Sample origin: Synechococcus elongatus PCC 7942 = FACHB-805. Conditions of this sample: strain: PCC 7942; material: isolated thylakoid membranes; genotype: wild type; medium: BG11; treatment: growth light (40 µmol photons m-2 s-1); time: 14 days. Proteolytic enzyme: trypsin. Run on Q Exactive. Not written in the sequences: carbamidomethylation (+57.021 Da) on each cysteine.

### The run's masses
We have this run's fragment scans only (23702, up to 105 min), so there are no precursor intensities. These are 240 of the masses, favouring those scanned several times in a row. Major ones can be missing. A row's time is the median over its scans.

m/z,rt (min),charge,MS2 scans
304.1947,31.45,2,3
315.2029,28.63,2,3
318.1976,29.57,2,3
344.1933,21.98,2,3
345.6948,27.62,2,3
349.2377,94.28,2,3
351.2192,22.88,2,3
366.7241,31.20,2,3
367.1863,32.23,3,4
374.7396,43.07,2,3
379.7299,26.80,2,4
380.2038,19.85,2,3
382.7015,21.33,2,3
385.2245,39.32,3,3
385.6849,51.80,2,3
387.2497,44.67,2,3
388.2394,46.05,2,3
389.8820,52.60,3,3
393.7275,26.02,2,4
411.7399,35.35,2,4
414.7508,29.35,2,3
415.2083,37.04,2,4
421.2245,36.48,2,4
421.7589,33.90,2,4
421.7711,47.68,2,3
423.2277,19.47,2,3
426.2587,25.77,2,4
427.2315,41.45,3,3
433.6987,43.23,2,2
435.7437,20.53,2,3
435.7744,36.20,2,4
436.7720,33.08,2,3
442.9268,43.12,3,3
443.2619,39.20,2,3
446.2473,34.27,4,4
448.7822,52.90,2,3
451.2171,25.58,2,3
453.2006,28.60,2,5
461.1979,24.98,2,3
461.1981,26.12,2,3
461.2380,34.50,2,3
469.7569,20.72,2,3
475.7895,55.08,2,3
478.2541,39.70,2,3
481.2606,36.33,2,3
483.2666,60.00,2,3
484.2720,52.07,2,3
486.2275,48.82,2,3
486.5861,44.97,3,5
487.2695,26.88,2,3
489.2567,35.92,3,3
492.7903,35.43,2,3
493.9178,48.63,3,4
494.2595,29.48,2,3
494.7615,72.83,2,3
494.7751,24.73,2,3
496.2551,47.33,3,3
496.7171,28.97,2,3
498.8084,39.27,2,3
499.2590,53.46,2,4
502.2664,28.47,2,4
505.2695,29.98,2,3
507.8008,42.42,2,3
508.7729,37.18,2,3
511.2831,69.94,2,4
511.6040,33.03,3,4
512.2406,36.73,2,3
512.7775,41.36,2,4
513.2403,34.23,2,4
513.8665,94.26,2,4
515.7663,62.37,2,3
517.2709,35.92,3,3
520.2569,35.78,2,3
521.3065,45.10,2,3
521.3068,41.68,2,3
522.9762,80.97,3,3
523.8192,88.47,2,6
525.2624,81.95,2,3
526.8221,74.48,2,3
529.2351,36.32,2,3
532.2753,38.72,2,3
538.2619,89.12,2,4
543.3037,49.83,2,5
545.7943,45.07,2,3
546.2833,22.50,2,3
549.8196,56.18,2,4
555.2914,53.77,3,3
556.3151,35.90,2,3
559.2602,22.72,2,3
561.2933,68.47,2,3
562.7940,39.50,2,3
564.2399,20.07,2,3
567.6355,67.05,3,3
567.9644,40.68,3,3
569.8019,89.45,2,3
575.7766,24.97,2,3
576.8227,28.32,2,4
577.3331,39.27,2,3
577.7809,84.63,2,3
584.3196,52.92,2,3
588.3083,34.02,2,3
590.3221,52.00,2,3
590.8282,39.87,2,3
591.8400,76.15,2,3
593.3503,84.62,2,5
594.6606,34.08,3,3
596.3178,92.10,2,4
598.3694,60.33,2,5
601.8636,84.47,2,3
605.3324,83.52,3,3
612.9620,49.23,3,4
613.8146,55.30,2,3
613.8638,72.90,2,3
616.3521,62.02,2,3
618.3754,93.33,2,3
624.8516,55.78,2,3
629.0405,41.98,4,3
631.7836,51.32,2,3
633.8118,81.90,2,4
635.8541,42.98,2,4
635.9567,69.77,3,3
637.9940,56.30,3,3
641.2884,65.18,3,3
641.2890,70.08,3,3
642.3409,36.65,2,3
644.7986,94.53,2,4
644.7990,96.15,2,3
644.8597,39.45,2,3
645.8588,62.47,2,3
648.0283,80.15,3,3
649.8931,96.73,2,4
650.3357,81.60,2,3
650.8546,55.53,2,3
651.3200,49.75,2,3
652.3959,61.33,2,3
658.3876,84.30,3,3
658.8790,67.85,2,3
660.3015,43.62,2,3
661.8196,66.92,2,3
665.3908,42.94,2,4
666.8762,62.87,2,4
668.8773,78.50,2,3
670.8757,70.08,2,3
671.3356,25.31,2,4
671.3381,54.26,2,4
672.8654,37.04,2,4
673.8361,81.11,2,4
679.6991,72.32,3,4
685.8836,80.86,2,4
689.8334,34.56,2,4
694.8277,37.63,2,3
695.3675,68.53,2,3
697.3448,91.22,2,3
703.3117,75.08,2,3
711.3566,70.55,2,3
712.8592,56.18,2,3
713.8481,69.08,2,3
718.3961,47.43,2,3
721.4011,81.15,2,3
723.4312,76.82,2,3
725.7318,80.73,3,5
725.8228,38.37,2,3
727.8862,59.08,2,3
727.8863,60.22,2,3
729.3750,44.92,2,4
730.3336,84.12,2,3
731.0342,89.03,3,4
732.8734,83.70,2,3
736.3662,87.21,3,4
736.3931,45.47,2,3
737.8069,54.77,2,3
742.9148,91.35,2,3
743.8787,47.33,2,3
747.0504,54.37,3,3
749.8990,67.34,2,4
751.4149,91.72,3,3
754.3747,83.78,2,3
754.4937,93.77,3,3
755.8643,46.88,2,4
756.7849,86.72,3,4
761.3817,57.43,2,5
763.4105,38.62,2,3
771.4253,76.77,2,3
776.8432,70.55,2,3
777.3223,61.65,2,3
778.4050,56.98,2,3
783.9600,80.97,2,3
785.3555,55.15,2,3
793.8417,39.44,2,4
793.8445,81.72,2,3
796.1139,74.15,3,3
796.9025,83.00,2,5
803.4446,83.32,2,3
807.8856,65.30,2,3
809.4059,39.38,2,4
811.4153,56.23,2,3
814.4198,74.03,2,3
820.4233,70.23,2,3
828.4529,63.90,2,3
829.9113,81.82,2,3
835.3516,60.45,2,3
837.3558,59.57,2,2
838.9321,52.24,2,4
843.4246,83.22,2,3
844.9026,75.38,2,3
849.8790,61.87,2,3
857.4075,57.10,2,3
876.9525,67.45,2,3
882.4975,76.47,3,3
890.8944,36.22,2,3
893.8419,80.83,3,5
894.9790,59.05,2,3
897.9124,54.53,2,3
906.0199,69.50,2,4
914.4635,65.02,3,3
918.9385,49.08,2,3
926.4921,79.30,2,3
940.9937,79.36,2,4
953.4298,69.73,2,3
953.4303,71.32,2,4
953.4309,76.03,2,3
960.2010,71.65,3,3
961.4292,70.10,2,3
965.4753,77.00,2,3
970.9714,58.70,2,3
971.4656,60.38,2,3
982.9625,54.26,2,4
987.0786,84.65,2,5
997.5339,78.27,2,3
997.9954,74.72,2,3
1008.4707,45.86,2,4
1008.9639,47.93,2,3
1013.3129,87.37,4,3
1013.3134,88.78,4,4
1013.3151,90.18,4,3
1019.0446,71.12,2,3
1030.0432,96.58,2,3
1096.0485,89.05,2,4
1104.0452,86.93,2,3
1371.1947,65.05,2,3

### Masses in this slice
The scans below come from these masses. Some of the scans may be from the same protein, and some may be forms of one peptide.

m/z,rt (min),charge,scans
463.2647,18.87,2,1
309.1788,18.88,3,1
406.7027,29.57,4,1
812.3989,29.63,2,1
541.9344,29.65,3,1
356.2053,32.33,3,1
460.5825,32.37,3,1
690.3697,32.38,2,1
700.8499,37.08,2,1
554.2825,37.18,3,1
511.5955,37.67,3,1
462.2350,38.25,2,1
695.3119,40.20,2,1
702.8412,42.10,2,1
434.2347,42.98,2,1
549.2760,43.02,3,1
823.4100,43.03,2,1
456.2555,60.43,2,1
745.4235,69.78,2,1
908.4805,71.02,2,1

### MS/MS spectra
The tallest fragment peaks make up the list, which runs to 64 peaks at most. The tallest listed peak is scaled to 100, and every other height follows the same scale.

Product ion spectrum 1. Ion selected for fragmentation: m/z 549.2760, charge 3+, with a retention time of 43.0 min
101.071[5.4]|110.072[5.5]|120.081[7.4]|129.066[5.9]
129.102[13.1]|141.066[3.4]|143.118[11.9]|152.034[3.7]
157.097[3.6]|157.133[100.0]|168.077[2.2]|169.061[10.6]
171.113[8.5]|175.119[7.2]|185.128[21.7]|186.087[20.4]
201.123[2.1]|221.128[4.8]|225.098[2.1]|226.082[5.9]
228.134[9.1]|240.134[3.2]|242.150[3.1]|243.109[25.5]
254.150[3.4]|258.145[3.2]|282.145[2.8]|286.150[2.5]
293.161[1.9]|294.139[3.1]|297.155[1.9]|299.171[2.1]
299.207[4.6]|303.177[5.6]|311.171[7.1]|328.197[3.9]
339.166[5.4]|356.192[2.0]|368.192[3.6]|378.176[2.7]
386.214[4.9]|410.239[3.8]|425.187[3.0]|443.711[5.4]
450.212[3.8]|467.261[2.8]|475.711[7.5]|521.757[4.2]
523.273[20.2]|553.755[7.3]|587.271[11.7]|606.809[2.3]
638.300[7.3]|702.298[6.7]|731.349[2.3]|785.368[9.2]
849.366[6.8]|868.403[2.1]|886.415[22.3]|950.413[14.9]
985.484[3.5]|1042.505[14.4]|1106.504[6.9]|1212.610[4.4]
Explained peaks: 101.071 -> imm. Q, 110.072 -> imm. H, 120.081 -> imm. F, 129.102 -> internal GV-CO, 143.118 -> internal IG-CO, 157.097 -> internal GV, 157.133 -> a_2, 171.113 -> internal IG, 175.119 -> y_1, 185.128 -> b_2, 186.087 -> internal GQ, 201.123 -> internal VT, 228.134 -> internal GLG, 240.134 -> internal GVT-H2O, 242.150 -> b_3, 243.109 -> internal GQG, 258.145 -> internal GVT, 286.150 -> y_2-NH3, 294.139 -> y_4(2+), 299.171 -> internal IGQ, 303.177 -> y_2, 356.192 -> internal IGQG, 386.214 -> y_3-CH4SO, 425.187 -> y_6(2+), 443.711 -> y_7-CH4SO(2+), 450.212 -> y_3, 475.711 -> y_7(2+), 521.757 -> y_9-CH4SO(2+), 523.273 -> y_4-CH4SO, 553.755 -> y_9(2+), 587.271 -> y_4, 638.300 -> y_5-CH4SO, 702.298 -> y_5, 731.349 -> y_13(2+), 785.368 -> y_6-CH4SO, 849.366 -> y_6, 886.415 -> y_7-CH4SO, 950.413 -> y_7, 985.484 -> y_8-CH4SO, 1042.505 -> y_9-CH4SO, 1106.504 -> y_9, 1212.610 -> y_11-CH4SO
Peptide call: AIGQGLGVTFDHM[Oxidation]QR
Chance of being right: 99%
Protein: NAD(P)H-quinone oxidoreductase subunit I (ndhI, Q31NJ5)

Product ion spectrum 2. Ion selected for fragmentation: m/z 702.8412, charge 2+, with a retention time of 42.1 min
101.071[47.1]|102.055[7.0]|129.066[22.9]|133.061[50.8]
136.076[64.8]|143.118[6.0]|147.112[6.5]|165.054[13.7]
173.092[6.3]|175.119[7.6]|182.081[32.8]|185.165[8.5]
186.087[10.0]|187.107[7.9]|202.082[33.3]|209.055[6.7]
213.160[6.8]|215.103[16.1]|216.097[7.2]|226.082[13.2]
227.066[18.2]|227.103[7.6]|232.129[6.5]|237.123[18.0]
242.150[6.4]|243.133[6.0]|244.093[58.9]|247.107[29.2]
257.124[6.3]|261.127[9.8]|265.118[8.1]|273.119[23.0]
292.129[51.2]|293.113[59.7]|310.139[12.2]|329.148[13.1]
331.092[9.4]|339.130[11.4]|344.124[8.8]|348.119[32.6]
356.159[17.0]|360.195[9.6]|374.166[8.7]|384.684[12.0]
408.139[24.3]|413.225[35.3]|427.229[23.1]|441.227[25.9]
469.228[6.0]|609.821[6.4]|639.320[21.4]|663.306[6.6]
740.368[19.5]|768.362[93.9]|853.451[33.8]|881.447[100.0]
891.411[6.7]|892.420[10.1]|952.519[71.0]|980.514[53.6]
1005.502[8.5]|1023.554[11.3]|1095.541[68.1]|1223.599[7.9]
Explained peaks: 101.071 -> a_2, 102.055 -> imm. E, 129.066 -> b_2, 136.076 -> imm. Y, 182.081 -> y_1, 185.165 -> internal LV-CO, 186.087 -> internal GQ, 187.107 -> internal VD-CO, 213.160 -> internal LV, 215.103 -> internal VD, 216.097 -> internal DQ-CO, 227.103 -> internal PE, 243.133 -> internal EL, 244.093 -> internal DQ, 257.124 -> b_3, 292.129 -> y_2-H2O, 293.113 -> y_2-NH3, 310.139 -> y_2, 384.684 -> b_7(2+), 408.139 -> y_3-NH3, 413.225 -> b_4, 441.227 -> b_8(2+), 469.228 -> internal PEEL, 639.320 -> b_6, 740.368 -> a_7, 768.362 -> b_7, 853.451 -> a_8, 881.447 -> b_8, 952.519 -> a_9, 980.514 -> b_9, 1095.541 -> b_10, 1223.599 -> b_11
Peptide call: AGQRPEELVDQY
Chance of being right: 99%
Protein: NAD(P)H-quinone oxidoreductase subunit I (ndhI, Q31NJ5)

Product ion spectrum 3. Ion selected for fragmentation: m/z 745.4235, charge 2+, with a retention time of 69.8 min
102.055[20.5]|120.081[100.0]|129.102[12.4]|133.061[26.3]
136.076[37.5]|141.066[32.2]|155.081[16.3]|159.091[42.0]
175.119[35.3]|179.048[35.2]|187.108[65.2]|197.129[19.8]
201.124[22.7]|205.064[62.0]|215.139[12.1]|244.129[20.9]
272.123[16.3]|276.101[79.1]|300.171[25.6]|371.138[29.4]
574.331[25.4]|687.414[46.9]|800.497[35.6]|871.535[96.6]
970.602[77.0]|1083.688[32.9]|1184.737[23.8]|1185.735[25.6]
Explained peaks: 141.066 -> b_2-CH4SO, 175.119 -> y_1, 197.129 -> internal TL-H2O, 205.064 -> b_2, 215.139 -> internal TL, 574.331 -> y_5, 687.414 -> y_6, 800.497 -> y_7, 871.535 -> y_8, 970.602 -> y_9, 1083.688 -> y_10, 1184.737 -> y_11, 1185.735 -> y_11 isotope
Peptide call: M[Oxidation]GTTLVAILLQGTR
Chance of being right: 99%
Protein: Protein serine/threonine phosphatase (Synpcc7942_1515, Q31N24)

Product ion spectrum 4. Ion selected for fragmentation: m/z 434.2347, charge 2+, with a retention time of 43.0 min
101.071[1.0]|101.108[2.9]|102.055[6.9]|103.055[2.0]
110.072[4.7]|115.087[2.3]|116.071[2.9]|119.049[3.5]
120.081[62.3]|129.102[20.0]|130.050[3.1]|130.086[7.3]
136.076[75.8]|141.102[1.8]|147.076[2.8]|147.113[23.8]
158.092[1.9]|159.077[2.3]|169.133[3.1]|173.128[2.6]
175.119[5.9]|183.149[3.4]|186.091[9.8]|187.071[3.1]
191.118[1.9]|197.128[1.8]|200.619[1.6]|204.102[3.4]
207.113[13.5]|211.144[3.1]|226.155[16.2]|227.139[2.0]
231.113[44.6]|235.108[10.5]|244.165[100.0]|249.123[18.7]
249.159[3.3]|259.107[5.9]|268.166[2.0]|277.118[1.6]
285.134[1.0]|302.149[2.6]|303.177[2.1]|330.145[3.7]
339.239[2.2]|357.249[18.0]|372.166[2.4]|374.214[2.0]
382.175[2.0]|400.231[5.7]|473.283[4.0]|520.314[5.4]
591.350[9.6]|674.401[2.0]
Explained peaks: 101.108 -> imm. K, 102.055 -> a_1, 120.081 -> imm. F, 129.102 -> y_1-H2O, 130.086 -> y_1-NH3, 136.076 -> imm. Y, 147.113 -> y_1, 183.149 -> internal LP-CO, 207.113 -> internal AY-CO, 211.144 -> internal LP, 226.155 -> y_2-H2O, 227.139 -> y_2-NH3, 235.108 -> internal AY, 244.165 -> y_2, 249.123 -> a_2, 259.107 -> b_2-H2O, 277.118 -> b_2, 330.145 -> b_3-H2O, 339.239 -> y_3-H2O, 357.249 -> y_3, 382.175 -> internal FAY, 520.314 -> y_4, 591.350 -> y_5
Peptide call: EFAYLPK
Chance of being right: 99%
Protein: NAD(P)H-quinone oxidoreductase subunit I (ndhI, Q31NJ5)

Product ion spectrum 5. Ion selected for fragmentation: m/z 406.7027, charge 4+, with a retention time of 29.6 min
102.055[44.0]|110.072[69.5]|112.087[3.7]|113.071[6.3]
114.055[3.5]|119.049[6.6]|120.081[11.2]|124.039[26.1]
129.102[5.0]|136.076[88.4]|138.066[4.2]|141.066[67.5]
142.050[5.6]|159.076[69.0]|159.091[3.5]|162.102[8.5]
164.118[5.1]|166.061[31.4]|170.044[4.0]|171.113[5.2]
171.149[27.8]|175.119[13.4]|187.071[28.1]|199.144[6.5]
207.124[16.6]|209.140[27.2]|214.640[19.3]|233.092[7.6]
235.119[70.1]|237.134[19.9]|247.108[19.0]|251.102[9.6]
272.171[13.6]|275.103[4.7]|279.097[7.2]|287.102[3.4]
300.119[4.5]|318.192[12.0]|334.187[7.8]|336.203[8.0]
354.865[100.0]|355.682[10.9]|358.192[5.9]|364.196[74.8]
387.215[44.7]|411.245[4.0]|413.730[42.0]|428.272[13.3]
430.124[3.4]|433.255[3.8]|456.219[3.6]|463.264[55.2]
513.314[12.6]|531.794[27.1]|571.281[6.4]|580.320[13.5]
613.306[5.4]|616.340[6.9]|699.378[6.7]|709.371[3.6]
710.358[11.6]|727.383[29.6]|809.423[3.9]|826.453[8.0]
Explained peaks: 102.055 -> imm. E, 110.072 -> imm. H, 112.087 -> imm. R-NH3, 136.076 -> imm. Y, 159.076 -> a_2, 171.149 -> internal VV-CO, 175.119 -> y_1, 187.071 -> b_2, 199.144 -> internal VV, 207.124 -> internal PH-CO, 209.140 -> internal HV-CO, 214.640 -> y_3(2+), 235.119 -> internal PH, 237.134 -> internal HV, 251.102 -> internal YD-CO, 272.171 -> y_2, 279.097 -> internal YD, 300.119 -> internal PSD, 334.187 -> internal PHV, 336.203 -> internal HVV, 354.865 -> y_9(3+), 355.682 -> y_6-NH3(2+), 364.196 -> y_6(2+), 387.215 -> y_10(3+), 411.245 -> y_3-NH3, 413.730 -> y_7(2+), 428.272 -> y_3, 433.255 -> internal PHVV, 456.219 -> internal PSDR, 463.264 -> y_8(2+), 531.794 -> y_9(2+), 580.320 -> y_10(2+), 613.306 -> y_5-NH3, 709.371 -> y_6-H2O, 710.358 -> y_6-NH3, 727.383 -> y_6, 809.423 -> y_7-NH3, 826.453 -> y_7
Peptide call: GEYDPHVVPSDRPR
Chance of being right: 99%
Protein: NAD(P)H-quinone oxidoreductase subunit I (ndhI, Q31NJ5)

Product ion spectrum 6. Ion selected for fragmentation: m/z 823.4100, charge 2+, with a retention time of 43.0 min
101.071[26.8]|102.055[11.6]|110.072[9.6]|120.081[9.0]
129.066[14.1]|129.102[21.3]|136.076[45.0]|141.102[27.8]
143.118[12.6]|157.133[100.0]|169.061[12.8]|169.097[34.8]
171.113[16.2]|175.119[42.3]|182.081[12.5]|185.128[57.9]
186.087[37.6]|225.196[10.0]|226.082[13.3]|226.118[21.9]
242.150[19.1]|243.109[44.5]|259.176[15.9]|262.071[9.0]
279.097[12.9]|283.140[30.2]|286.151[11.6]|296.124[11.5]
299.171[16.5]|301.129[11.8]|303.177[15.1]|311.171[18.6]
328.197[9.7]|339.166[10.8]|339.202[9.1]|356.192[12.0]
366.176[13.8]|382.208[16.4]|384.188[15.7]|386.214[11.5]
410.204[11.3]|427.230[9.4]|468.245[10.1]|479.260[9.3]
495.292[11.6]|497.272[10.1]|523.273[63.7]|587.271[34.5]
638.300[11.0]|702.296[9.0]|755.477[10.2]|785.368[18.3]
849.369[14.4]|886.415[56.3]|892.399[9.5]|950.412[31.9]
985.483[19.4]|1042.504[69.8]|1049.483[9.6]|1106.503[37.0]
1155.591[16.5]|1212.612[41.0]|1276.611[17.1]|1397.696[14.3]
The same neutral mass as scan 1, in a different charge state and at about the same time. The peaks in common include scan 1's b_3, y_1, y_2, y_4, y_5, y_6, y_7 and y_9.
Explained peaks: 101.071 -> imm. Q, 110.072 -> imm. H, 120.081 -> imm. F, 157.133 -> a_2, 175.119 -> y_1, 185.128 -> b_2, 242.150 -> b_3, 243.109 -> internal GQG, 286.151 -> y_2-NH3, 299.171 -> internal IGQ, 303.177 -> y_2, 356.192 -> internal IGQG, 386.214 -> y_3-CH4SO, 410.204 -> b_5-NH3, 427.230 -> b_5, 523.273 -> y_4-CH4SO, 587.271 -> y_4, 638.300 -> y_5-CH4SO, 702.296 -> y_5, 785.368 -> y_6-CH4SO, 849.369 -> y_6, 886.415 -> y_7-CH4SO, 950.412 -> y_7, 985.483 -> y_8-CH4SO, 1042.504 -> y_9-CH4SO, 1049.483 -> y_8, 1106.503 -> y_9, 1155.591 -> y_10-CH4SO, 1212.612 -> y_11-CH4SO, 1276.611 -> y_11, 1397.696 -> y_13-CH4SO
Peptide call: AIGQGLGVTFDHM[Oxidation]QR
Chance of being right: 98%
Protein: NAD(P)H-quinone oxidoreductase subunit I (ndhI, Q31NJ5)

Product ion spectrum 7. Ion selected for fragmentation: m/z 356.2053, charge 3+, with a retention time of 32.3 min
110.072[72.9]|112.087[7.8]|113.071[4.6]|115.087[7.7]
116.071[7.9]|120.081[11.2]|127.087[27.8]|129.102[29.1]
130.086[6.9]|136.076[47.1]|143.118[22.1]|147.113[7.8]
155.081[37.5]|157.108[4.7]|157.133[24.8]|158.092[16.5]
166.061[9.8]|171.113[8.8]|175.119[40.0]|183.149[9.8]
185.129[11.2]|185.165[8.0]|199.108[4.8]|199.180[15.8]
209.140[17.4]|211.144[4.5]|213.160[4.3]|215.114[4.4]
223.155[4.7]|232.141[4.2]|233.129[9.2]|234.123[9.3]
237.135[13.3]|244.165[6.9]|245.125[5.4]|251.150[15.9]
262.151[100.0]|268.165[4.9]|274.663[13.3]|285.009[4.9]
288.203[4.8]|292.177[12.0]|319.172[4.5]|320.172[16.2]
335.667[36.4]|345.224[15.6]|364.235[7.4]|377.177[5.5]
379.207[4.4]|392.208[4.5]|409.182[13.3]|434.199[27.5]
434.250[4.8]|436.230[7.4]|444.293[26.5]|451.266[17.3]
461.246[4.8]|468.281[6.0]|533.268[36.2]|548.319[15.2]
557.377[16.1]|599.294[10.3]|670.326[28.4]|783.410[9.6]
Explained peaks: 110.072 -> imm. H, 112.087 -> imm. R-NH3, 143.118 -> a_2, 157.108 -> y_1-H2O, 157.133 -> internal AI-CO, 158.092 -> y_1-NH3, 171.113 -> b_2, 175.119 -> y_1, 185.129 -> internal AI, 209.140 -> internal HV-CO, 223.155 -> internal IH-CO, 237.135 -> internal HV, 245.125 -> y_2-NH3, 251.150 -> internal IH, 262.151 -> y_2, 335.667 -> y_6(2+), 364.235 -> internal IIH, 377.177 -> y_3, 392.208 -> y_7(2+), 409.182 -> internal HVGD, 434.199 -> y_4, 533.268 -> y_5, 670.326 -> y_6, 783.410 -> y_7
Peptide call: VAIIHVGDSR
Chance of being right: 99%
Protein: Protein serine/threonine phosphatase (Synpcc7942_1515, Q31N24)

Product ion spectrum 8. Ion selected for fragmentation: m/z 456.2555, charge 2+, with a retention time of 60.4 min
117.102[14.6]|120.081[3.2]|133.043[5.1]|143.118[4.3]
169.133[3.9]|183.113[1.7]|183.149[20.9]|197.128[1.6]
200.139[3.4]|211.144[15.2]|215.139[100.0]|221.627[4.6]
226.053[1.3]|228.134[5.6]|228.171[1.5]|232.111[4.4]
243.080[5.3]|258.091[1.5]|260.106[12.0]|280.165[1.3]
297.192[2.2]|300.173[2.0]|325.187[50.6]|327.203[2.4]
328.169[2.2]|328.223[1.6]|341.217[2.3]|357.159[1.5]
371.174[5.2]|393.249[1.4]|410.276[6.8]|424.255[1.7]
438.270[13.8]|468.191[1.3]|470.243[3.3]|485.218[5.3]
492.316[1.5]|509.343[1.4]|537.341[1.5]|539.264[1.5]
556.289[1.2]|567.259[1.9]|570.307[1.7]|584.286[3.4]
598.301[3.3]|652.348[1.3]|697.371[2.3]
Explained peaks: 133.043 -> imm. C(cam), 197.128 -> y_2-H2O, 215.139 -> y_2, 232.111 -> a_2, 260.106 -> b_2, 325.187 -> internal PIN, 328.223 -> y_3, 341.217 -> internal INL, 357.159 -> b_3, 371.174 -> internal CPI, 424.255 -> y_4-H2O, 438.270 -> internal PINL, 470.243 -> b_4, 485.218 -> internal CPIN, 556.289 -> a_5, 567.259 -> b_5-NH3, 584.286 -> b_5, 697.371 -> b_6
Peptide call: VCPINLPV
Chance of being right: 99%
Protein: NAD(P)H-quinone oxidoreductase subunit I (ndhI, Q31NJ5)

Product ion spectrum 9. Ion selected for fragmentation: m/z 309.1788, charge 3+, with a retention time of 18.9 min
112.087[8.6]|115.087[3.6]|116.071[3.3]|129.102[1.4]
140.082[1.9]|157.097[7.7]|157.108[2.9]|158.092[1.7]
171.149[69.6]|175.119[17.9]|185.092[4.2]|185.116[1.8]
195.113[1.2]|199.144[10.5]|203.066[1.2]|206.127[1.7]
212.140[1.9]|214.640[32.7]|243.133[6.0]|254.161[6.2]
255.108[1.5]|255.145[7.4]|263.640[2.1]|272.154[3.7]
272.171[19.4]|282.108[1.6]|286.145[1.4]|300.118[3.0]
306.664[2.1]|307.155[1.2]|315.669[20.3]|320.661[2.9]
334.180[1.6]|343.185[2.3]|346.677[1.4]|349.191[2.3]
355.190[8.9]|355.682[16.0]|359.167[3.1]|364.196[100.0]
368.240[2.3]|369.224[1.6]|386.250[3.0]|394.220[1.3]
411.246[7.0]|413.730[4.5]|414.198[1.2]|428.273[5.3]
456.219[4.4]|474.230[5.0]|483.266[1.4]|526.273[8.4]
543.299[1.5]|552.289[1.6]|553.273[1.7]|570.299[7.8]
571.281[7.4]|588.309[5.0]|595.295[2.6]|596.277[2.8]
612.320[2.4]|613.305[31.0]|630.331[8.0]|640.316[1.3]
Compared with scan 5, the neutral mass is about 698.27 Da lighter. The peaks in common include that scan's y_1, y_2, y_3, y_3(2+), y_6(2+) and y_7(2+).
Explained peaks: 112.087 -> imm. R-NH3, 157.097 -> internal PS-CO, 157.108 -> y_1-H2O, 158.092 -> y_1-NH3, 171.149 -> a_2, 175.119 -> y_1, 185.092 -> internal PS, 199.144 -> b_2, 203.066 -> internal SD, 206.127 -> y_3-NH3(2+), 214.640 -> y_3(2+), 243.133 -> y_6(3+), 254.161 -> y_2-H2O, 255.145 -> y_2-NH3, 263.640 -> y_4-NH3(2+), 272.154 -> y_4(2+), 272.171 -> y_2, 282.108 -> internal PSD-H2O, 300.118 -> internal PSD, 306.664 -> y_5-H2O(2+), 307.155 -> y_5-NH3(2+), 315.669 -> y_5(2+), 355.190 -> y_6-H2O(2+), 355.682 -> y_6-NH3(2+), 359.167 -> internal SDR, 364.196 -> y_6(2+), 411.246 -> y_3-NH3, 413.730 -> y_7(2+), 428.273 -> y_3, 456.219 -> internal PSDR, 526.273 -> y_4-NH3, 543.299 -> y_4, 553.273 -> internal PSDRP, 612.320 -> y_5-H2O, 613.305 -> y_5-NH3, 630.331 -> y_5
Peptide call: VVPSDRPR
Chance of being right: 99%
Protein: NAD(P)H-quinone oxidoreductase subunit I (ndhI, Q31NJ5)

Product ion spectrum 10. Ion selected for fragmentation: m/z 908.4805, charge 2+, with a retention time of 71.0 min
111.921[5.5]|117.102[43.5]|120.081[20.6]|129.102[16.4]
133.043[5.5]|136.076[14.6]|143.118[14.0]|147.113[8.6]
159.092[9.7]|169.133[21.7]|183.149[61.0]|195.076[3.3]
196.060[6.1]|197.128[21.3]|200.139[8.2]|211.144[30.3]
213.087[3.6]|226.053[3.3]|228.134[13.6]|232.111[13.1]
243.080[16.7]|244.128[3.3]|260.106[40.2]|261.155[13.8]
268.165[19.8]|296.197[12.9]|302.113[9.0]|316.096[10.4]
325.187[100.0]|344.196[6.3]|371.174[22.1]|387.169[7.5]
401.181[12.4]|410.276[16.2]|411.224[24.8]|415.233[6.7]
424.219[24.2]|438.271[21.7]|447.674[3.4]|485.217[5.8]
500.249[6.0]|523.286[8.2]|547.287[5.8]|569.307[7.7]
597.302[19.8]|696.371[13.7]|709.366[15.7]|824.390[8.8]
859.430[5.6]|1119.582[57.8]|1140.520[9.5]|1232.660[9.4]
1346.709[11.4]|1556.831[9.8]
Compared with scan 8, the neutral mass is about 904.45 Da heavier. The peaks in common include scan 8's b_2. Shifted by that mass: that scan's y_2 to 1119.582 (y_9 here), y_3 to 1232.660 (y_10 here).
Explained peaks: 129.102 -> y_1-H2O, 133.043 -> imm. C(cam), 136.076 -> imm. Y, 147.113 -> y_1, 159.092 -> imm. W, 232.111 -> a_2, 244.128 -> y_2-NH3, 260.106 -> b_2, 261.155 -> y_2, 296.197 -> internal PVV, 325.187 -> internal PIN, 371.174 -> internal CPI, 401.181 -> internal VDW, 411.224 -> internal PVVD, 424.219 -> y_3, 438.271 -> internal PINL, 485.217 -> internal CPIN, 500.249 -> internal VVDW, 523.286 -> y_4, 597.302 -> internal PVVDW, 696.371 -> internal PVVDWV, 709.366 -> y_5, 824.390 -> y_6, 1119.582 -> y_9, 1232.660 -> y_10, 1346.709 -> y_11, 1556.831 -> y_13
Peptide call: VCPINLPVVDWVYNK
Chance of being right: 99%
Protein: NAD(P)H-quinone oxidoreductase subunit I (ndhI, Q31NJ5)

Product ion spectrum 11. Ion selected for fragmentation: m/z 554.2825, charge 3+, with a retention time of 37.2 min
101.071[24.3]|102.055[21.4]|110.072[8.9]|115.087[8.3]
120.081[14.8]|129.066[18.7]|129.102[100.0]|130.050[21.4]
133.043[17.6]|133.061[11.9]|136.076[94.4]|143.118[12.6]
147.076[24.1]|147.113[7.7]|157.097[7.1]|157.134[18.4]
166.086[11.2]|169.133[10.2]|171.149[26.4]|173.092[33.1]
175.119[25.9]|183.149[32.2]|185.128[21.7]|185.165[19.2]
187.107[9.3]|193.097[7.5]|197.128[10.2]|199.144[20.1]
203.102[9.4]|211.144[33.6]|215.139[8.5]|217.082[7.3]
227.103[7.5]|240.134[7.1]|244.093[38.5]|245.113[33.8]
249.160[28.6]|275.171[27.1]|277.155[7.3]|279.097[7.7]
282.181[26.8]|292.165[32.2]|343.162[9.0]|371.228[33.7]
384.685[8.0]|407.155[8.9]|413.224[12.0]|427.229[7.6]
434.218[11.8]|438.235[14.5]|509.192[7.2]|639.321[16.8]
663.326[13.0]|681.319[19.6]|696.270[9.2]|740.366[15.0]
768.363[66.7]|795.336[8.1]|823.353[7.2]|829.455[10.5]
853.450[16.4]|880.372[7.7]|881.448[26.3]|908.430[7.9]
Relative to scan 2, the neutral mass is about 256.16 Da heavier. The peaks in common include that scan's b_2, b_4, b_6, b_7, b_7(2+) and b_8. Shifted by that mass: that scan's y_1 to 438.235 (y_3 here).
Explained peaks: 101.071 -> a_2, 102.055 -> imm. E, 129.066 -> b_2, 130.050 -> y_1-NH3, 136.076 -> imm. Y, 147.076 -> y_1, 275.171 -> y_2, 343.162 -> internal VDQ, 384.685 -> b_7(2+), 407.155 -> internal DQY, 413.224 -> b_4, 438.235 -> y_3, 639.321 -> b_6, 681.319 -> y_5, 740.366 -> a_7, 768.363 -> b_7, 853.450 -> a_8, 881.448 -> b_8
Peptide call: AGQRPEELVDQYKQ
Chance of being right: 99%
Protein: NAD(P)H-quinone oxidoreductase subunit I (ndhI, Q31NJ5)

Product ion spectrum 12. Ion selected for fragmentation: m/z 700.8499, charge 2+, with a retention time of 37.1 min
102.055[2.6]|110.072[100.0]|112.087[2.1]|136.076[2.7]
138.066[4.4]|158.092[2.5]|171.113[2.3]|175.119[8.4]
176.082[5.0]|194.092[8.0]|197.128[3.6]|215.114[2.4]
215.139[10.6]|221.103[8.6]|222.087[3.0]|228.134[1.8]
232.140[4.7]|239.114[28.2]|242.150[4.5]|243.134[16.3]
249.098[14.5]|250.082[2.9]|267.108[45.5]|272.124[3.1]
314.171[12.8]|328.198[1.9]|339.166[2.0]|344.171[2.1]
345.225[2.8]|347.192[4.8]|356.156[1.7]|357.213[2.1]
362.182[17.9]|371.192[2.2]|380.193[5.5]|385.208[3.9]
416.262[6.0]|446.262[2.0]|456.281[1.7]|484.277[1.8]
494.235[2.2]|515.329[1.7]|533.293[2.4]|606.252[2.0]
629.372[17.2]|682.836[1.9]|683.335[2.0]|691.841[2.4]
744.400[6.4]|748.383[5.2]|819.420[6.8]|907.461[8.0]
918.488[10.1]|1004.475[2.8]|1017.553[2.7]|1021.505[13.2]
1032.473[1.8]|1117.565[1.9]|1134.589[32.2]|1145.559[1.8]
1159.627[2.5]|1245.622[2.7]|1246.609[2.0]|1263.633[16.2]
Explained peaks: 102.055 -> imm. E, 110.072 -> imm. H, 112.087 -> imm. R-NH3, 136.076 -> imm. Y, 158.092 -> y_1-NH3, 171.113 -> internal VA, 175.119 -> y_1, 215.114 -> y_2-NH3, 228.134 -> internal LN, 232.140 -> y_2, 239.114 -> a_2, 242.150 -> internal ALG, 249.098 -> b_2-H2O, 267.108 -> b_2, 328.198 -> y_3-NH3, 345.225 -> y_3, 362.182 -> b_3-H2O, 380.193 -> b_3, 416.262 -> y_4, 494.235 -> b_4, 515.329 -> y_5, 629.372 -> y_6, 691.841 -> prec-H2O(2+), 744.400 -> y_7, 907.461 -> y_8, 1004.475 -> y_9-NH3, 1021.505 -> y_9, 1117.565 -> y_10-NH3, 1134.589 -> y_10, 1245.622 -> y_11-H2O, 1246.609 -> y_11-NH3, 1263.633 -> y_11
Peptide call: HELNYDNVALGR
Chance of being right: 99%
Protein: NAD(P)H-quinone oxidoreductase subunit I (ndhI, Q31NJ5)
Probable co-eluting peptide: LEAAVVASQSVAEK, 2+, precursor 701.38. Ions: 243.134 -> b_2, 314.171 -> b_3, 347.192 -> y_3, 385.208 -> b_4, 446.262 -> y_4, 484.277 -> b_5, 533.293 -> y_5, 748.383 -> y_7, 819.420 -> y_8, 918.488 -> y_9, 1017.553 -> y_10, 1159.627 -> y_12

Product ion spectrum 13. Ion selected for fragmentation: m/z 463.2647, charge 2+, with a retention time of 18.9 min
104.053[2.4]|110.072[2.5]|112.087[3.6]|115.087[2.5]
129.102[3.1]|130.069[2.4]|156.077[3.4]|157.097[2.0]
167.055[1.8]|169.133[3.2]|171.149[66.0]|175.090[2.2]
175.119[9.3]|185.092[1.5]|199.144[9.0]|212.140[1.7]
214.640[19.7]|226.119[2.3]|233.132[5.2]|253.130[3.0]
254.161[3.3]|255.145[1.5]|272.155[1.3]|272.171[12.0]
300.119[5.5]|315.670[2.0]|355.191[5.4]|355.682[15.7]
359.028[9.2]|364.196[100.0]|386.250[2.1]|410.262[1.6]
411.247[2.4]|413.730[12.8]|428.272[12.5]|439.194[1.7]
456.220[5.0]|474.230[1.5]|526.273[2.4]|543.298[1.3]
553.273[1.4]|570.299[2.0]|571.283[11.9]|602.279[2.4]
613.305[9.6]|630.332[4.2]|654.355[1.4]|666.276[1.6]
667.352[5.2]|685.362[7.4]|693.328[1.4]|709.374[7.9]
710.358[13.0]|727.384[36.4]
Same neutral mass as scan 9, in a different charge state and at about the same time. The peaks in common include that scan's y_2, y_3, y_4, y_4(2+), y_5, y_5(2+), y_6(2+) and y_7(2+).
Explained peaks: 112.087 -> imm. R-NH3, 157.097 -> internal PS-CO, 171.149 -> a_2, 175.119 -> y_1, 185.092 -> internal PS, 199.144 -> b_2, 254.161 -> y_2-H2O, 255.145 -> y_2-NH3, 272.155 -> y_4(2+), 272.171 -> y_2, 300.119 -> internal PSD, 315.670 -> y_5(2+), 355.191 -> y_6-H2O(2+), 355.682 -> y_6-NH3(2+), 364.196 -> y_6(2+), 410.262 -> y_3-H2O, 411.247 -> y_3-NH3, 413.730 -> y_7(2+), 428.272 -> y_3, 456.220 -> internal PSDR, 526.273 -> y_4-NH3, 543.298 -> y_4, 553.273 -> internal PSDRP, 613.305 -> y_5-NH3, 630.332 -> y_5, 654.355 -> b_6, 709.374 -> y_6-H2O, 710.358 -> y_6-NH3, 727.384 -> y_6
Peptide call: VVPSDRPR
Chance of being right: 99%
Protein: NAD(P)H-quinone oxidoreductase subunit I (ndhI, Q31NJ5)

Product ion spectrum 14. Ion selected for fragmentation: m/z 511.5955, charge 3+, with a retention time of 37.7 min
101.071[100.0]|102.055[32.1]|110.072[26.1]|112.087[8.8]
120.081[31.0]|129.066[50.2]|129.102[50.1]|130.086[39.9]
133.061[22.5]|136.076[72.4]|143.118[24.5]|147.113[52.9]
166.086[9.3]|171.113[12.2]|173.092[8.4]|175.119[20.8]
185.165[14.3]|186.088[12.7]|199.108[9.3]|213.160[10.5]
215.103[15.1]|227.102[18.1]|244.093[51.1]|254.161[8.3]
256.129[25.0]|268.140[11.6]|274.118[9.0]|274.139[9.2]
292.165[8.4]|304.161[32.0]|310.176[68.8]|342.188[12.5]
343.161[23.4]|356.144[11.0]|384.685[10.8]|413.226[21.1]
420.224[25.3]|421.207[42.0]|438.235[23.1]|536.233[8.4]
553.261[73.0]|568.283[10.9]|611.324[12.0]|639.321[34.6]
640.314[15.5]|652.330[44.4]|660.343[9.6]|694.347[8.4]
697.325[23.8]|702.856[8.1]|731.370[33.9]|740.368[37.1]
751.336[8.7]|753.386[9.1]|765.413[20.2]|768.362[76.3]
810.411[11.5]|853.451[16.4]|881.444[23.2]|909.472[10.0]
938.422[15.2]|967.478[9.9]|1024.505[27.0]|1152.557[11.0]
Relative to scan 11, the neutral mass is about 128.06 Da lighter. The peaks in common include scan 11's b_2, b_4, b_6, b_7, b_7(2+) and b_8. Moved by the same mass: that scan's y_2 to 147.113 (y_1 here), y_3 to 310.176 (y_2 here), y_5 to 553.261 (y_4 here).
Explained peaks: 101.071 -> a_2, 102.055 -> imm. E, 112.087 -> imm. R-NH3, 129.066 -> b_2, 129.102 -> y_1-H2O, 130.086 -> y_1-NH3, 136.076 -> imm. Y, 147.113 -> y_1, 185.165 -> internal LV-CO, 186.088 -> internal GQ, 199.108 -> internal PE-CO, 213.160 -> internal LV, 215.103 -> internal VD, 227.102 -> internal PE, 244.093 -> internal DQ, 254.161 -> internal RP, 292.165 -> y_2-H2O, 310.176 -> y_2, 342.188 -> internal GQR, 343.161 -> internal VDQ, 356.144 -> internal PEE, 384.685 -> b_7(2+), 413.226 -> b_4, 420.224 -> y_3-H2O, 421.207 -> y_3-NH3, 438.235 -> y_3, 536.233 -> y_4-NH3, 553.261 -> y_4, 611.324 -> a_6, 639.321 -> b_6, 652.330 -> y_5, 694.347 -> y_11-NH3(2+), 702.856 -> y_11(2+), 731.370 -> y_12(2+), 740.368 -> a_7, 751.336 -> b_7-NH3, 765.413 -> y_6, 768.362 -> b_7, 853.451 -> a_8, 881.444 -> b_8
Peptide call: AGQRPEELVDQYK
Chance of being right: 99%
Protein: NAD(P)H-quinone oxidoreductase subunit I (ndhI, Q31NJ5)

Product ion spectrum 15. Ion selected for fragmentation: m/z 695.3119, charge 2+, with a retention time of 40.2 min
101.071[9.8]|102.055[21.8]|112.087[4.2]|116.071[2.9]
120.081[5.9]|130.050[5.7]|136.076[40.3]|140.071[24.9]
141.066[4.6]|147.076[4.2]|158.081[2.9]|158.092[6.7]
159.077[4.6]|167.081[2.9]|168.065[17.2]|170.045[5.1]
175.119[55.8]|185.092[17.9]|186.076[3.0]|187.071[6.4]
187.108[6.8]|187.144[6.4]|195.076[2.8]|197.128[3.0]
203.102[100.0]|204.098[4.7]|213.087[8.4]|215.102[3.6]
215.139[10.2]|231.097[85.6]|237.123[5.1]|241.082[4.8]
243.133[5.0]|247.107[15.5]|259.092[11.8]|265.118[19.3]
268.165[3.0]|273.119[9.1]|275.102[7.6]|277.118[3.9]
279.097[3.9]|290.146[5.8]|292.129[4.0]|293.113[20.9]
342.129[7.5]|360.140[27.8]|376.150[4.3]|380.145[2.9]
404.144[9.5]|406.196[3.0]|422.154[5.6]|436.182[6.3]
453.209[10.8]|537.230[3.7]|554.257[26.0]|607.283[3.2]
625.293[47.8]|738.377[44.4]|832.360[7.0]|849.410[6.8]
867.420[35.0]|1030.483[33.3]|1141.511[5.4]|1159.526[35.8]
Explained peaks: 102.055 -> imm. E, 112.087 -> imm. R-NH3, 136.076 -> imm. Y, 158.092 -> y_1-NH3, 175.119 -> y_1, 203.102 -> a_2, 213.087 -> b_2-H2O, 215.139 -> internal EL-CO, 231.097 -> b_2, 237.123 -> internal TY-CO, 241.082 -> internal EE-H2O, 243.133 -> internal EL, 247.107 -> internal TY-H2O, 259.092 -> internal EE, 265.118 -> internal TY, 273.119 -> y_2-NH3, 275.102 -> internal EY-H2O, 279.097 -> internal YD, 290.146 -> y_2, 293.113 -> internal EY, 342.129 -> b_3-H2O, 360.140 -> b_3, 380.145 -> internal TYD, 404.144 -> internal EEY-H2O, 406.196 -> internal YEL, 422.154 -> internal EEY, 436.182 -> y_3-NH3, 453.209 -> y_3, 537.230 -> y_4-NH3, 554.257 -> y_4, 607.283 -> y_5-H2O, 625.293 -> y_5, 738.377 -> y_6, 849.410 -> y_7-H2O, 867.420 -> y_7, 1030.483 -> y_8, 1141.511 -> y_9-H2O, 1159.526 -> y_9
Peptide call: TEEYELATYDR
Chance of being right: 99%
Protein: NAD(P)H-quinone oxidoreductase subunit I (ndhI, Q31NJ5)

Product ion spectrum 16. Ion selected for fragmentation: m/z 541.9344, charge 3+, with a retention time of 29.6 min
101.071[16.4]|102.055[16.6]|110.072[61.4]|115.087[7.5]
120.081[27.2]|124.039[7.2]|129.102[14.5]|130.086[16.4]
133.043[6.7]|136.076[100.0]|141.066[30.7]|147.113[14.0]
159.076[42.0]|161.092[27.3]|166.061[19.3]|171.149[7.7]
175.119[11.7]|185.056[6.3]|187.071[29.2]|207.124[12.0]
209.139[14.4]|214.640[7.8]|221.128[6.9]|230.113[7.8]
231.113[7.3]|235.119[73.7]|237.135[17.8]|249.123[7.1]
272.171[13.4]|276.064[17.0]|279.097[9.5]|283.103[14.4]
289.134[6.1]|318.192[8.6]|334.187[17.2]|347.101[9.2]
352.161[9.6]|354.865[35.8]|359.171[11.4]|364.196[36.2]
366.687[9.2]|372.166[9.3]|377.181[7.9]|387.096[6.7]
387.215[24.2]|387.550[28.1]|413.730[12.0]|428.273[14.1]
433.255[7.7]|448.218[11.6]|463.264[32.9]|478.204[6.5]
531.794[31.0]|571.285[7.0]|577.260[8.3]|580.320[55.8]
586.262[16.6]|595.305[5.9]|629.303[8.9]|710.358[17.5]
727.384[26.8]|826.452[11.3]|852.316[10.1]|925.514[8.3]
Same neutral mass as scan 5, in a different charge state and at about the same time. Shared peaks include scan 5's y_3(2+), y_6, y_6(2+), y_7, y_7(2+), y_8(2+), y_9(2+) and y_10(2+).
Explained peaks: 102.055 -> imm. E, 110.072 -> imm. H, 136.076 -> imm. Y, 159.076 -> a_2, 175.119 -> y_1, 187.071 -> b_2, 207.124 -> internal PH-CO, 209.139 -> internal HV-CO, 214.640 -> y_3(2+), 235.119 -> internal PH, 237.135 -> internal HV, 272.171 -> y_2, 279.097 -> internal YD, 334.187 -> internal PHV, 364.196 -> y_6(2+), 413.730 -> y_7(2+), 428.273 -> y_3, 433.255 -> internal PHVV, 463.264 -> y_8(2+), 531.794 -> y_9(2+), 580.320 -> y_10(2+), 710.358 -> y_6-NH3, 727.384 -> y_6, 826.452 -> y_7, 925.514 -> y_8
Peptide call: GEYDPHVVPSDRPR
Chance of being right: 99%
Protein: NAD(P)H-quinone oxidoreductase subunit I (ndhI, Q31NJ5)

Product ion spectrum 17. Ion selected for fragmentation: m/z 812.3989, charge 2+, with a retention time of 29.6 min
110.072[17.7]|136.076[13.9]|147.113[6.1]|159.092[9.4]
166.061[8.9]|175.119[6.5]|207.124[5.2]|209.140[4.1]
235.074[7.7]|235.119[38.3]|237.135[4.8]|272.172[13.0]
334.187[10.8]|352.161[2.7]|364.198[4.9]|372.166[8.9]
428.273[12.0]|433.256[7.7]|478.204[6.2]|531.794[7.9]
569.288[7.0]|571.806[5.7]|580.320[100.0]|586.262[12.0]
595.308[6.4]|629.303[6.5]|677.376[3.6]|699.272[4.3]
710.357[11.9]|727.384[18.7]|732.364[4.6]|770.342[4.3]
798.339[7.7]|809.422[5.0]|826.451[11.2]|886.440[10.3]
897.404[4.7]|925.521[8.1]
The same neutral mass as scan 5, in a different charge state and at about the same time. Shared peaks include that scan's y_1, y_2, y_3, y_6, y_7, y_9(2+) and y_10(2+).
Explained peaks: 110.072 -> imm. H, 136.076 -> imm. Y, 175.119 -> y_1, 207.124 -> internal PH-CO, 209.140 -> internal HV-CO, 235.119 -> internal PH, 237.135 -> internal HV, 272.172 -> y_2, 334.187 -> internal PHV, 428.273 -> y_3, 433.256 -> internal PHVV, 531.794 -> y_9(2+), 571.806 -> y_10-NH3(2+), 580.320 -> y_10(2+), 699.272 -> b_6, 710.357 -> y_6-NH3, 727.384 -> y_6, 770.342 -> a_7, 798.339 -> b_7, 809.422 -> y_7-NH3, 826.451 -> y_7, 897.404 -> b_8, 925.521 -> y_8
Peptide call: GEYDPHVVPSDRPR
Chance of being right: 99%
Protein: NAD(P)H-quinone oxidoreductase subunit I (ndhI, Q31NJ5)

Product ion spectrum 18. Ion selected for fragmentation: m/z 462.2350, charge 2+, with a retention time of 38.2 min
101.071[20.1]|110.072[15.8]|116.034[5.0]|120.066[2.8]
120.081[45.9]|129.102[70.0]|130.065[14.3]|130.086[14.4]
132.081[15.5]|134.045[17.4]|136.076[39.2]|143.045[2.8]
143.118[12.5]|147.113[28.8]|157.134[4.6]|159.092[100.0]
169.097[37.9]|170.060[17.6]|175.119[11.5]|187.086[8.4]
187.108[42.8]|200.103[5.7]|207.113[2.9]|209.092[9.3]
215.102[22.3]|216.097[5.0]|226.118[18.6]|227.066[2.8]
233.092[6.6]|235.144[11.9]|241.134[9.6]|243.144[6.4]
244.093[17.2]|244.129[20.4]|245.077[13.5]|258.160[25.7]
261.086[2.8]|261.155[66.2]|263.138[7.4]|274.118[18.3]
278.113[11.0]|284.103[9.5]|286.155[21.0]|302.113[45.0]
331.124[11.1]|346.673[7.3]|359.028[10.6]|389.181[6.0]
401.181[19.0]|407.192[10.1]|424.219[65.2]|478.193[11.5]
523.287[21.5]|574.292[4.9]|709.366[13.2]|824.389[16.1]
Relative to scan 10, this peptide measures about 892.49 Da lighter. The peaks in common include that scan's y_1, y_2, y_3, y_4, y_5 and y_6.
Explained peaks: 129.102 -> y_1-H2O, 130.086 -> y_1-NH3, 136.076 -> imm. Y, 147.113 -> y_1, 159.092 -> imm. W, 187.108 -> a_2, 215.102 -> b_2, 235.144 -> internal VY-CO, 243.144 -> y_2-H2O, 244.129 -> y_2-NH3, 258.160 -> internal WV-CO, 261.155 -> y_2, 263.138 -> internal VY, 274.118 -> internal DW-CO, 278.113 -> internal YN, 286.155 -> internal WV, 302.113 -> internal DW, 346.673 -> y_5-NH3(2+), 401.181 -> b_3, 407.192 -> y_3-NH3, 424.219 -> y_3, 523.287 -> y_4, 709.366 -> y_5, 824.389 -> y_6
Peptide call: VDWVYNK
Chance of being right: 99%
Protein: NAD(P)H-quinone oxidoreductase subunit I (ndhI, Q31NJ5)

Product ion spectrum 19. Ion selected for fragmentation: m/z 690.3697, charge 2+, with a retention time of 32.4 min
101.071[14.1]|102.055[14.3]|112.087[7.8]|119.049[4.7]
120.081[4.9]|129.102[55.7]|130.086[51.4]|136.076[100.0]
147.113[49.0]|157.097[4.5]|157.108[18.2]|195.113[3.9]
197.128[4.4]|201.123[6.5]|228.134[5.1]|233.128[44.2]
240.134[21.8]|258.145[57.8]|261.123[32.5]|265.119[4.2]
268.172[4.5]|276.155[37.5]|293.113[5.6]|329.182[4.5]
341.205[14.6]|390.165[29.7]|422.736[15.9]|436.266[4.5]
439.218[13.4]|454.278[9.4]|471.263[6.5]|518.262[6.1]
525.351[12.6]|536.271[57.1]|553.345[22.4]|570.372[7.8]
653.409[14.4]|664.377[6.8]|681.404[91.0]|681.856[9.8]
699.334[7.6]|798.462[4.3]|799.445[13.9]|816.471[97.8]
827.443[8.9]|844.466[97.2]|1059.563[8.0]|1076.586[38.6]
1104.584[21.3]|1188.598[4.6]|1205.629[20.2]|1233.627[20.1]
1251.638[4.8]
Explained peaks: 101.071 -> imm. Q, 102.055 -> imm. E, 112.087 -> imm. R-NH3, 129.102 -> y_1-H2O, 130.086 -> y_1-NH3, 136.076 -> imm. Y, 147.113 -> y_1, 197.128 -> internal PV, 201.123 -> internal VT, 228.134 -> internal VQ, 233.128 -> internal YP-CO, 258.145 -> y_2-H2O, 261.123 -> internal YP, 265.119 -> internal YE-CO, 268.172 -> b_5-H2O(2+), 276.155 -> y_2, 293.113 -> internal YE, 329.182 -> internal TVQ, 341.205 -> b_6(2+), 390.165 -> internal PYE, 422.736 -> b_7(2+), 436.266 -> b_4-H2O, 439.218 -> y_3, 454.278 -> b_4, 471.263 -> b_8(2+), 518.262 -> y_4-H2O, 525.351 -> a_5, 536.271 -> y_4, 553.345 -> b_5, 653.409 -> a_6, 664.377 -> b_6-NH3, 681.404 -> b_6, 681.856 -> prec-NH3(2+), 699.334 -> y_5, 816.471 -> a_7, 827.443 -> b_7-NH3, 844.466 -> b_7, 1076.586 -> a_9, 1104.584 -> b_9, 1205.629 -> y_10-H2O, 1233.627 -> b_10
Peptide call: RPVTVQYPYEK
Chance of being right: 99%
Protein: NAD(P)H-quinone oxidoreductase subunit I (ndhI, Q31NJ5)

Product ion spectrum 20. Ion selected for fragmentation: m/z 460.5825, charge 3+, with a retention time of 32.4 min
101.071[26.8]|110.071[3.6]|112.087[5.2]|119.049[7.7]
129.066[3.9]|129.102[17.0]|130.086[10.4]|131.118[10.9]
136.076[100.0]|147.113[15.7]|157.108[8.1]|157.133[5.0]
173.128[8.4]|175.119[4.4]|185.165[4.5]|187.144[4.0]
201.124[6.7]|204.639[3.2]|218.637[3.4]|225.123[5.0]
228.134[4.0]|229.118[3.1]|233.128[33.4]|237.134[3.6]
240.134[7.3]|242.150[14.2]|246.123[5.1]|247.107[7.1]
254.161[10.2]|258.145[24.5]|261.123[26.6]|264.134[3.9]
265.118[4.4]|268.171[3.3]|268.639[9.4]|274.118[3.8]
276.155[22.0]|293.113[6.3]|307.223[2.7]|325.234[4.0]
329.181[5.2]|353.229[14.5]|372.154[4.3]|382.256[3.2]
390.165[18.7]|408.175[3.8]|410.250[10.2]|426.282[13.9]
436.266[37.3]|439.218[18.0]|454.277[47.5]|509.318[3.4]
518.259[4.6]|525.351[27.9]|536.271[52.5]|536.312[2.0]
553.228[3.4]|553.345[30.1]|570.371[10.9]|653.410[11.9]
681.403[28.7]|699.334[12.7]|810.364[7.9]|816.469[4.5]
Same neutral mass as scan 19, at another charge and at about the same time. Recurring here: scan 19's b_4, b_5, b_6, y_1, y_2, y_3, y_4 and y_5.
Explained peaks: 101.071 -> imm. Q, 112.087 -> imm. R-NH3, 129.102 -> y_1-H2O, 130.086 -> y_1-NH3, 136.076 -> imm. Y, 147.113 -> y_1, 173.128 -> internal VT-CO, 201.124 -> internal VT, 218.637 -> b_4-H2O(2+), 228.134 -> internal VQ, 233.128 -> internal YP-CO, 237.134 -> b_2-NH3, 254.161 -> b_2, 258.145 -> y_2-H2O, 261.123 -> internal YP, 265.118 -> internal YE-CO, 268.171 -> b_5-H2O(2+), 268.639 -> y_4(2+), 276.155 -> y_2, 293.113 -> internal YE, 325.234 -> a_3, 329.181 -> internal TVQ, 353.229 -> b_3, 372.154 -> internal PYE-H2O, 390.165 -> internal PYE, 426.282 -> a_4, 436.266 -> b_4-H2O, 439.218 -> y_3, 454.277 -> b_4, 518.259 -> y_4-H2O, 525.351 -> a_5, 536.271 -> y_4, 553.228 -> internal YPYE, 553.345 -> b_5, 653.410 -> a_6, 681.403 -> b_6, 699.334 -> y_5, 810.364 -> y_6-NH3
Peptide call: RPVTVQYPYEK
Chance of being right: 99%
Protein: NAD(P)H-quinone oxidoreductase subunit I (ndhI, Q31NJ5)

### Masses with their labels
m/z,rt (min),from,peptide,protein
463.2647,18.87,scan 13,VVPSDRPR,ndhI
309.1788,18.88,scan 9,VVPSDRPR,ndhI
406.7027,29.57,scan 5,GEYDPHVVPSDRPR,ndhI
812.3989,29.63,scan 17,GEYDPHVVPSDRPR,ndhI
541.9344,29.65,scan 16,GEYDPHVVPSDRPR,ndhI
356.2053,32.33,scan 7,VAIIHVGDSR,Protein serine/threonine phosphatase (Q31N24)
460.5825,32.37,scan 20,RPVTVQYPYEK,ndhI
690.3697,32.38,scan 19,RPVTVQYPYEK,ndhI
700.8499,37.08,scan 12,HELNYDNVALGR,ndhI
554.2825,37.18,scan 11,AGQRPEELVDQYKQ,ndhI
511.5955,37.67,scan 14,AGQRPEELVDQYK,ndhI
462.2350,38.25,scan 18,VDWVYNK,ndhI
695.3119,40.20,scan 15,TEEYELATYDR,ndhI
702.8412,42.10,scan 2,AGQRPEELVDQY,ndhI
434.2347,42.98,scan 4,EFAYLPK,ndhI
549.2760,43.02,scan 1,AIGQGLGVTFDHM[Oxidation]QR,ndhI
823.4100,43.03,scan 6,AIGQGLGVTFDHM[Oxidation]QR,ndhI
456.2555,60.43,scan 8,VCPINLPV,ndhI
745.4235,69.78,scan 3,M[Oxidation]GTTLVAILLQGTR,Protein serine/threonine phosphatase (Q31N24)
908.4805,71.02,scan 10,VCPINLPVVDWVYNK,ndhI

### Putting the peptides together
- Scans 1, 2, 4, 5, 6, 8, 9, 10, 11, 12, 13, 14, 15, 16, 17, 18, 19 and 20: 13 peptides of NAD(P)H-quinone oxidoreductase subunit I (ndhI, Q31NJ5). These scans cover residues 21-46, 73-87, 122-144 and 160-194 of its 202 residues.
- Scans 3 and 7: 2 peptides of Protein serine/threonine phosphatase (Synpcc7942_1515, Q31N24). These scans cover residues 139-162 of its 299 residues.